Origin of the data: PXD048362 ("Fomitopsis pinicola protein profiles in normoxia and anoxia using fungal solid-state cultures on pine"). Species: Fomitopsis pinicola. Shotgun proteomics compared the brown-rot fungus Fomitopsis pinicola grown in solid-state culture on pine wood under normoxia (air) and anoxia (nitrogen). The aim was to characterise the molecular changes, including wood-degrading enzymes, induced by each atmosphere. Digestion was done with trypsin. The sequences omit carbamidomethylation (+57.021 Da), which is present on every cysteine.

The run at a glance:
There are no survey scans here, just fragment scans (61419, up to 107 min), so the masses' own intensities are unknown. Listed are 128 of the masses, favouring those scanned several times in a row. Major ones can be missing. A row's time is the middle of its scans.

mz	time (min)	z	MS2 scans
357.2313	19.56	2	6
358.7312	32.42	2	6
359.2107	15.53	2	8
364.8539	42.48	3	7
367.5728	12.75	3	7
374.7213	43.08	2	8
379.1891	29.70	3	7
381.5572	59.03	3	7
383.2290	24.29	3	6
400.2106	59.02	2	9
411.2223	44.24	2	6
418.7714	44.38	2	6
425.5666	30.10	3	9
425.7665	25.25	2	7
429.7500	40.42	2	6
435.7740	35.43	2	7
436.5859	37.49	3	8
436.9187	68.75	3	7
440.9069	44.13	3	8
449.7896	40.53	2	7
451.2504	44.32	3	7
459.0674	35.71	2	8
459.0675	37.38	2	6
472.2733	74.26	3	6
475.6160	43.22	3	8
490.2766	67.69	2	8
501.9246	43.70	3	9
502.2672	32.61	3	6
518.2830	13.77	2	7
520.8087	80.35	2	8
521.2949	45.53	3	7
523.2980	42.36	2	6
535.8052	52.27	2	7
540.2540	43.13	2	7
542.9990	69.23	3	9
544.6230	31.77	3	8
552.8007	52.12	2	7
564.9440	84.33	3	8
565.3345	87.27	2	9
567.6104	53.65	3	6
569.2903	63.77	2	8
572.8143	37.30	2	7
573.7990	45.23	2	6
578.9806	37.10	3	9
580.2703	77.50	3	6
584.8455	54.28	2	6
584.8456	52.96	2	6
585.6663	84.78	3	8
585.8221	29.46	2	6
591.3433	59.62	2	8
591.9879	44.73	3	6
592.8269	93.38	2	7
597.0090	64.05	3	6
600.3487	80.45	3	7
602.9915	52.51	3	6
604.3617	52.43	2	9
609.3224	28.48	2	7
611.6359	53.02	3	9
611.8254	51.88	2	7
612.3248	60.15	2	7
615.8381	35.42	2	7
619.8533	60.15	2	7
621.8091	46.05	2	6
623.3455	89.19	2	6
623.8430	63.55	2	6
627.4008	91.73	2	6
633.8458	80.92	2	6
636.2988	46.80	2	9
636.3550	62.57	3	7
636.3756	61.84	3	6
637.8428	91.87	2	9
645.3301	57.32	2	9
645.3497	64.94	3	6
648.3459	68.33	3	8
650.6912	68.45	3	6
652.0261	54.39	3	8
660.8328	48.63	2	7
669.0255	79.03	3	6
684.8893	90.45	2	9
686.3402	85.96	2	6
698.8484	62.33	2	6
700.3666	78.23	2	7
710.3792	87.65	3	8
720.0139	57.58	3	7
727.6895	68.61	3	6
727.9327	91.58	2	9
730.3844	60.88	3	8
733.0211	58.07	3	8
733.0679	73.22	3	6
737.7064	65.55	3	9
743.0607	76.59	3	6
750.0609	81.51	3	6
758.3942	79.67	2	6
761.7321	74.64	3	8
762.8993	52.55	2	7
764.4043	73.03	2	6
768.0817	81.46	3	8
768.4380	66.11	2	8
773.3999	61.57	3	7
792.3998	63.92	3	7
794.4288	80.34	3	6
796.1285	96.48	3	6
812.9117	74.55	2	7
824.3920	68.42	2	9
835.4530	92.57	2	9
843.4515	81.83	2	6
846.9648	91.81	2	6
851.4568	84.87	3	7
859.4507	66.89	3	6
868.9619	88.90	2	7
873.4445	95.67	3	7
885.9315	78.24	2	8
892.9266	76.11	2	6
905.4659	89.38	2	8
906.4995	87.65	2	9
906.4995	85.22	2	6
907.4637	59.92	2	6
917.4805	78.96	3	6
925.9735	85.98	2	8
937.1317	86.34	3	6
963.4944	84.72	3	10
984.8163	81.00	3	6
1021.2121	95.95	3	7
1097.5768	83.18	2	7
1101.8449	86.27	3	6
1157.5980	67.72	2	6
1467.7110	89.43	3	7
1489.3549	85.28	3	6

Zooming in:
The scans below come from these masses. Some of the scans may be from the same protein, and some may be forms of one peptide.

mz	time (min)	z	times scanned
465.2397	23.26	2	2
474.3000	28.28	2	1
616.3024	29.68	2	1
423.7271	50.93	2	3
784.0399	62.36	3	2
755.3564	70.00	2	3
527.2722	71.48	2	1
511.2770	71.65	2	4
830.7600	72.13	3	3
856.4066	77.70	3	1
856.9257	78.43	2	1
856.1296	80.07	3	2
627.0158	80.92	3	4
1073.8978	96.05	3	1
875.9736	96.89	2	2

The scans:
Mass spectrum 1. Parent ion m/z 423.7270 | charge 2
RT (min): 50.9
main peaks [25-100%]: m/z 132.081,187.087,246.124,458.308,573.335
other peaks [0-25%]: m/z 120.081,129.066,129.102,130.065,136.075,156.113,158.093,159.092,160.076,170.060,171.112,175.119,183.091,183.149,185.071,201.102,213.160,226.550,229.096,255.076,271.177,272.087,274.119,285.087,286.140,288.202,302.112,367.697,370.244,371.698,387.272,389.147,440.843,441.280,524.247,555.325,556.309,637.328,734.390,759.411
Proposed peptide: SWDAVLR
Confidence in the match: 99%
Assigned peaks: 175.119 [y1] | 288.202 [y2] | 387.272 [y3] | 458.308 [y4] | 573.335 [y5] | 759.411 [y6] | 274.119 [b2] | 389.147 [b3] | 158.093 [y1-17] | 271.177 [y2-17] | 370.244 [y3-17] | 441.280 [y4-17] | 555.325 [y5-18] | 556.309 [y5-17] | 371.698 [y6-17^2+] | 246.124 [a2] | 171.112 [internal AV] | 213.160 [internal VL] | 286.140 [internal DAV] | 302.112 [internal WD] | 159.092 [imm W]

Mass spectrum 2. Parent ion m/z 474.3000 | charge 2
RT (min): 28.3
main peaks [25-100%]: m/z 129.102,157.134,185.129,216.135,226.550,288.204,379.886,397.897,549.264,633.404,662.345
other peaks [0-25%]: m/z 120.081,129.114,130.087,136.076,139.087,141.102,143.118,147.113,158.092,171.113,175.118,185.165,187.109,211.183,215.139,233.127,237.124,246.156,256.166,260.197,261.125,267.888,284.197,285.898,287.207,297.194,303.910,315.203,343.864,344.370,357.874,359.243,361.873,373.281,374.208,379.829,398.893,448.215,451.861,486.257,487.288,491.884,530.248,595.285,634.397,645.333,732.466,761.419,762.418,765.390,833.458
Proposed peptide: SKVPYILK
Confidence in the match: 90%
Assigned peaks: 147.113 [y1] | 260.197 [y2] | 373.281 [y3] | 633.404 [y5] | 732.466 [y6] | 216.135 [b2] | 315.203 [b3] | 129.102 [y1-18] | 130.087 [y1-17] | 297.194 [b3-18] | 287.207 [a3] | 136.076 [imm Y]
Likely also present: ALVLTGSER, 2+, precursor 473.27. Ions: 175.118 [y1] | 185.129 [b2] | 284.197 [b3] | 448.215 [y4] | 549.264 [y5] | 662.345 [y6] | 761.419 [y7]

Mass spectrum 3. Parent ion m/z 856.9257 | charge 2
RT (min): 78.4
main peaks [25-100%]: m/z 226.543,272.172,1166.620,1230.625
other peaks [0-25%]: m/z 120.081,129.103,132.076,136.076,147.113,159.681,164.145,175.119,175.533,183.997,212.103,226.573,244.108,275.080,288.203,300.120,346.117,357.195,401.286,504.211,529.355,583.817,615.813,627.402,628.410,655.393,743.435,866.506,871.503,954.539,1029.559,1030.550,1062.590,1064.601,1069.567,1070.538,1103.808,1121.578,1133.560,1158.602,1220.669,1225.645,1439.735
Proposed peptide: NCAFVNFTNISNAIK
Confidence in the match: 90%
Assigned peaks: 147.113 [y1] | 1121.578 [y10] | 1220.669 [y11] | 275.080 [b2] | 346.117 [b3] | 129.103 [y1-18] | 120.081 [imm F]

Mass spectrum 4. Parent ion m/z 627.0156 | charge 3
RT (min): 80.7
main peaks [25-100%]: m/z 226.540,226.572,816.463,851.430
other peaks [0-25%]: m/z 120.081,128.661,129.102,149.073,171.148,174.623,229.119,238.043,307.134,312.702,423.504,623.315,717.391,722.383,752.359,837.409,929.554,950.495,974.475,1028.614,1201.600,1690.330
Proposed peptide: KVGTSPFVLVVESFNQK
Confidence in the match: 90%
Assigned peaks: 623.315 [y5] | 752.359 [y6] | 851.430 [y7] | 950.495 [y8] | 717.391 [b7] | 816.463 [b8] | 929.554 [b9] | 1028.614 [b10] | 129.102 [y1-18] | 229.119 [internal VE] | 120.081 [imm F]

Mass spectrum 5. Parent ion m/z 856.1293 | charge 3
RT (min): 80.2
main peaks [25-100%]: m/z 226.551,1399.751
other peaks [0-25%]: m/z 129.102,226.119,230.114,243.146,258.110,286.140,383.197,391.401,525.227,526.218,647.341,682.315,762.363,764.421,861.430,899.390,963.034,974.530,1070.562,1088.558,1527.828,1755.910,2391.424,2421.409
Proposed peptide: QEGLDVGLINKPTLNLVDEETIR
Confidence in the match: 90%
Assigned peaks: 647.341 [y5] | 762.363 [y6] | 861.430 [y7] | 974.530 [y8] | 1088.558 [y9] | 1399.751 [y12] | 1527.828 [y13] | 764.421 [y13^2+] | 963.034 [y17^2+] | 258.110 [b2] | 1070.562 [y9-18] | 525.227 [b5-18] | 526.218 [b5-17] | 682.315 [b7-17] | 230.114 [a2] | 243.146 [internal NK] | 286.140 [internal GLD]

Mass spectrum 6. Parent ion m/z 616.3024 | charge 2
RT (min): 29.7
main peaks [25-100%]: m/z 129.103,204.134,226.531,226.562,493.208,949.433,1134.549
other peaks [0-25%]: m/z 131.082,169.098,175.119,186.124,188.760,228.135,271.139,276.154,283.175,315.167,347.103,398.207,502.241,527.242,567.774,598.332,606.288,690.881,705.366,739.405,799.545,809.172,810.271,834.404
Proposed peptide: PGKDEVICEGK
Confidence in the match: 99%
Assigned peaks: 204.134 [y2] | 493.208 [y4] | 606.288 [y5] | 705.366 [y6] | 834.404 [y7] | 949.433 [y8] | 1134.549 [y10] | 567.774 [y10^2+] | 283.175 [b3] | 398.207 [b4] | 527.242 [b5] | 739.405 [b7] | 129.103 [y1-18] | 186.124 [y2-18] | 315.167 [y3-18] | 347.103 [internal CEG]

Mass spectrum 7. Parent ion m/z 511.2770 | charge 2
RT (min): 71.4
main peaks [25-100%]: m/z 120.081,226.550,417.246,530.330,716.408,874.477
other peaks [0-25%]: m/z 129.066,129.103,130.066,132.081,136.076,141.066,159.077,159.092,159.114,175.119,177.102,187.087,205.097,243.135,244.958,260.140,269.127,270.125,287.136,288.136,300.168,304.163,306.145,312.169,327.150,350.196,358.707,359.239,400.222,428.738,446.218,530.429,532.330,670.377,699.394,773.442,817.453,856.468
Proposed peptide: FGTWLLER
Confidence in the match: 99%
Assigned peaks: 175.119 [y1] | 304.163 [y2] | 417.246 [y3] | 530.330 [y4] | 716.408 [y5] | 358.707 [y5^2+] | 817.453 [y6] | 874.477 [y7] | 205.097 [b2] | 306.145 [b3] | 287.136 [y2-17] | 400.222 [y3-17] | 350.196 [y5-17^2+] | 856.468 [y7-18] | 428.738 [y7-18^2+] | 187.087 [b2-18] | 288.136 [b3-18] | 177.102 [a2] | 141.066 [internal GT-18] | 159.077 [internal GT] | 243.135 [internal LE] | 300.168 [internal WL] | 120.081 [imm F] | 159.092 [imm W]

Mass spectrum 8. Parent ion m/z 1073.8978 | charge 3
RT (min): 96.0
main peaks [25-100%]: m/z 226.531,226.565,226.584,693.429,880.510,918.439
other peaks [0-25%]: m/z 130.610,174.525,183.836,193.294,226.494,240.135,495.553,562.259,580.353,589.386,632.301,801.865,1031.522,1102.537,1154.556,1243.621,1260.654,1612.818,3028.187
Proposed peptide: LPQLQIPGTPSAGPYSPAALSAALSAQNNATGR
Confidence in the match: 60%
Assigned peaks: 632.301 [y6] | 918.439 [y9] | 1031.522 [y10] | 1260.654 [y13] | 1612.818 [y17] | 580.353 [b5] | 693.429 [b6] | 1243.621 [y13-17] | 240.135 [internal PAA]

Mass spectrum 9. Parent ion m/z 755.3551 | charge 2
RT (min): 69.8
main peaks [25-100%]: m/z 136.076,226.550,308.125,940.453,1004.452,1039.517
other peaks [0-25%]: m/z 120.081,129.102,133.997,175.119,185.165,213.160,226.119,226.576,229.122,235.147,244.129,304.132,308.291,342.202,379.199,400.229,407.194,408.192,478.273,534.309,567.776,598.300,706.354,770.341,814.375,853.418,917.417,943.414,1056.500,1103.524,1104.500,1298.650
Proposed peptide: SGYVVSFGDM[Oxidation]LYR
Confidence in the match: 99%
Assigned peaks: 175.119 [y1] | 598.300 [y4] | 770.341 [y6] | 917.417 [y7] | 1004.452 [y8] | 1103.524 [y9] | 308.125 [b3] | 407.194 [b4] | 706.354 [y6-64] | 853.418 [y7-64] | 940.453 [y8-64] | 1039.517 [y9-64] | 379.199 [a4] | 120.081 [imm F] | 136.076 [imm Y]
Likely also present: LVEILESEPYYR, 2+, precursor 755.89. Ions: 213.160 [b2] | 342.202 [b3] | 814.375 [y6] | 943.414 [y7] | 1056.500 [y8]

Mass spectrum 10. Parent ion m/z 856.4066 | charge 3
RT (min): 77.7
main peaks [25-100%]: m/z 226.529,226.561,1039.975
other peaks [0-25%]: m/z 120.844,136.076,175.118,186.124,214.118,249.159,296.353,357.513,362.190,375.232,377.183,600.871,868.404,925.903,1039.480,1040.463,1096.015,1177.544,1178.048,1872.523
Proposed peptide: NVYLGGLDENMTEEQLRDDLSR
Confidence in the match: 90%
Assigned peaks: 175.118 [y1] | 375.232 [y3] | 868.404 [y14^2+] | 925.903 [y15^2+] | 1096.015 [y19^2+] | 1177.544 [y20^2+] | 214.118 [b2] | 377.183 [b3] | 1039.480 [b18^2+] | 186.124 [a2] | 136.076 [imm Y] | 1039.975 [b18^2+ 13C] | 1178.048 [y20^2+ 13C]

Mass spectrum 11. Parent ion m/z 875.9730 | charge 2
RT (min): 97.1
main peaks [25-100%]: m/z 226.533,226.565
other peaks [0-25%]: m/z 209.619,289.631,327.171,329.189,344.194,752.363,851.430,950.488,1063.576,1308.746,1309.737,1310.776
Compared with scan 4, this peptide measures about 128.09 Da lighter. The peaks in common include scan 4's y6, y7 and y8.
Proposed peptide: VGTSPFVLVVESFNQK
Confidence in the match: 90%
Assigned peaks: 752.363 [y6] | 851.430 [y7] | 950.488 [y8] | 1063.576 [y9] | 1309.737 [y11] | 327.171 [b4-18]

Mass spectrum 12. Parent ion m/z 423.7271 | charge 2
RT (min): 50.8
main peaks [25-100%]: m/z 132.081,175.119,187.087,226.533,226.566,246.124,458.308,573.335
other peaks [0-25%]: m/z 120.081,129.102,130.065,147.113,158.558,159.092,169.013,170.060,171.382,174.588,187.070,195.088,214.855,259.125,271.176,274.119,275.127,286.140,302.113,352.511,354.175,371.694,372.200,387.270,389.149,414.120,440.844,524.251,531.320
Same precursor as scan 1 and at about the same time. Shared peaks include scan 1's b2, b3, y1, y3, y4 and y5.
Proposed peptide: SWDAVLR
Confidence in the match: 90%
Assigned peaks: 175.119 [y1] | 387.270 [y3] | 458.308 [y4] | 573.335 [y5] | 274.119 [b2] | 389.149 [b3] | 271.176 [y2-17] | 371.694 [y6-17^2+] | 246.124 [a2] | 187.070 [internal DA] | 286.140 [internal DAV] | 302.113 [internal WD] | 159.092 [imm W]

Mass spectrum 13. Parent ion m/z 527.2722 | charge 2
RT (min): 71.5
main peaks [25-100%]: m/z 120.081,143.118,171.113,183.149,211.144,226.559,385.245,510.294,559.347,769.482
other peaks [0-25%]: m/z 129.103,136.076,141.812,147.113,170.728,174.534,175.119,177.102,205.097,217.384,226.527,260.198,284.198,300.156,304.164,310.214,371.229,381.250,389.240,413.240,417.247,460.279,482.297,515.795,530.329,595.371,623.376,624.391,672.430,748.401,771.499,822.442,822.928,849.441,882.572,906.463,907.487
Relative to scan 7, this peptide measures about 31.99 Da heavier. Recurring here: that scan's b2, y1, y2, y3 and y4. Moved by the same mass: that scan's y5 to 748.401, y6 to 849.441, y7 to 906.463.
Proposed peptide: FGTW[Dioxidation]LLER
Confidence in the match: 75%
Assigned peaks: 175.119 [y1] | 304.164 [y2] | 417.247 [y3] | 530.329 [y4] | 748.401 [y5] | 849.441 [y6] | 906.463 [y7] | 205.097 [b2] | 177.102 [a2] | 120.081 [imm F]

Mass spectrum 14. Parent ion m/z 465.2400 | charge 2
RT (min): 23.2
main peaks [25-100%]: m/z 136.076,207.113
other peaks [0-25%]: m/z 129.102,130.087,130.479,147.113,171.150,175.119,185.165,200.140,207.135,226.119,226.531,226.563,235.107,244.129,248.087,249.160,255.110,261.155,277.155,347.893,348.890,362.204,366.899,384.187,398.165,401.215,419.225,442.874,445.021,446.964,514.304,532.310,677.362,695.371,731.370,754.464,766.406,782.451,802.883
Proposed peptide: YAYIGTNK
Confidence in the match: 99%
Assigned peaks: 147.113 [y1] | 261.155 [y2] | 362.204 [y3] | 419.225 [y4] | 532.310 [y5] | 695.371 [y6] | 766.406 [y7] | 235.107 [b2] | 129.102 [y1-18] | 130.087 [y1-17] | 244.129 [y2-17] | 401.215 [y4-18] | 514.304 [y5-18] | 677.362 [y6-18] | 207.113 [a2] | 249.160 [internal YI-28] | 277.155 [internal YI] | 136.076 [imm Y]

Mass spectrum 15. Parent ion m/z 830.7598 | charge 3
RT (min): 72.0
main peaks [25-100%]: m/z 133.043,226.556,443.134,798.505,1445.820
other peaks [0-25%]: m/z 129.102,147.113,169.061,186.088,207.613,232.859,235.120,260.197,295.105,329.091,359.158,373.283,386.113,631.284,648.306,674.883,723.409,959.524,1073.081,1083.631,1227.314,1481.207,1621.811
Proposed peptide: EGCGGLTEQIPHQGLDPQSIILK
Confidence in the match: 90%
Assigned peaks: 147.113 [y1] | 260.197 [y2] | 373.283 [y3] | 798.505 [y7] | 1083.631 [y10] | 674.883 [y12^2+] | 1445.820 [y13] | 723.409 [y13^2+] | 129.102 [y1-18] | 169.061 [b2-18] | 329.091 [b3-18] | 386.113 [b4-18] | 443.134 [b5-18] | 631.284 [b12-18^2+] | 186.088 [internal QG] | 235.120 [internal PH] | 359.158 [internal TEQ] | 648.306 [internal PHQGLD] | 133.043 [imm C(cam)]

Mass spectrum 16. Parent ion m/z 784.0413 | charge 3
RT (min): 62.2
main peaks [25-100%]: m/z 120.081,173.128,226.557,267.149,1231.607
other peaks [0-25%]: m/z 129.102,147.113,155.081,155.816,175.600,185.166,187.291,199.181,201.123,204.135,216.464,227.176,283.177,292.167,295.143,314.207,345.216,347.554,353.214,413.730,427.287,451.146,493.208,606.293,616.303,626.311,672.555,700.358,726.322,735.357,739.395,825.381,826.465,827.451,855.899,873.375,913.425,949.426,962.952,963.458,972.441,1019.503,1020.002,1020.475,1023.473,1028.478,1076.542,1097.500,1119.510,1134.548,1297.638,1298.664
Relative to scan 6, the neutral mass is about 1118.51 Da heavier. Shared peaks include scan 6's y2, y4, y5, y8 and y10.
Proposed peptide: FFGDDYKFVPGKDEVICEGK
Confidence in the match: 90%
Assigned peaks: 147.113 [y1] | 204.135 [y2] | 493.208 [y4] | 606.293 [y5] | 949.426 [y8] | 1134.548 [y10] | 1231.607 [y11] | 616.303 [y11^2+] | 1028.478 [y18^2+] | 295.143 [b2] | 873.375 [b7] | 1119.510 [b9] | 129.102 [y1-18] | 267.149 [a2] | 283.177 [internal PGK] | 451.146 [internal GDDY] | 626.311 [internal PGKDEV] | 120.081 [imm F]

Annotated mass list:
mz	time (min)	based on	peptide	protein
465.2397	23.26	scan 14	YAYIGTNK	Transketolase-like pyrimidine-binding domain-containing protein (S8G5V1)
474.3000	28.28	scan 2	SKVPYILK	Transketolase-like pyrimidine-binding domain-containing protein (S8G5V1)
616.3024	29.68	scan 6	PGKDEVICEGK	Transketolase-like pyrimidine-binding domain-containing protein (S8G5V1)
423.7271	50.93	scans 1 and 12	SWDAVLR	Transketolase-like pyrimidine-binding domain-containing protein (S8G5V1)
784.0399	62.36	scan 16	FFGDDYKFVPGKDEVICEGK	Transketolase-like pyrimidine-binding domain-containing protein (S8G5V1)
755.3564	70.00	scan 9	SGYVVSFGDM[Oxidation]LYR	Transketolase-like pyrimidine-binding domain-containing protein (S8G5V1)
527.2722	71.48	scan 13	FGTW[Dioxidation]LLER (uncertain)	Transketolase-like pyrimidine-binding domain-containing protein (S8G5V1), if the peptide is right
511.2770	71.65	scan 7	FGTWLLER	Transketolase-like pyrimidine-binding domain-containing protein (S8G5V1)
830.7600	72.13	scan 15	EGCGGLTEQIPHQGLDPQSIILK	Transketolase-like pyrimidine-binding domain-containing protein (S8G5V1)
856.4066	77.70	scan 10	NVYLGGLDENMTEEQLRDDLSR	RRM domain-containing protein (S8E6Y3)
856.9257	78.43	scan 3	NCAFVNFTNISNAIK	RRM domain-containing protein (S8E6Y3)
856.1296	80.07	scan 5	QEGLDVGLINKPTLNLVDEETIR	Transketolase-like pyrimidine-binding domain-containing protein (S8G5V1)
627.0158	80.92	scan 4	KVGTSPFVLVVESFNQK	Transketolase-like pyrimidine-binding domain-containing protein (S8G5V1)
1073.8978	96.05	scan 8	LPQLQIPGTPSAGPYSPAALSAALSAQNNATGR (uncertain)	RRM domain-containing protein (S8E6Y3), if the peptide is right
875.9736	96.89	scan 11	VGTSPFVLVVESFNQK	Transketolase-like pyrimidine-binding domain-containing protein (S8G5V1)

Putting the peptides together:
- Scans 1, 2, 4, 5, 6, 7, 9, 11, 12, 14, 15 and 16: 11 peptides of Transketolase-like pyrimidine-binding domain-containing protein (FOMPIDRAFT_1155393, S8G5V1, Fomitopsis schrenkii). These scans cover residues 488-495, 502-541, 544-583, 590-597 and 603-633 of its 639 residues. Scan 13 may belong here too.
- Scans 3 and 10: 2 peptides of RRM domain-containing protein (FOMPIDRAFT_1049739, S8E6Y3, Fomitopsis schrenkii). These scans cover residues 294-315 and 562-576 of its 670 residues. Scan 8 may belong here too.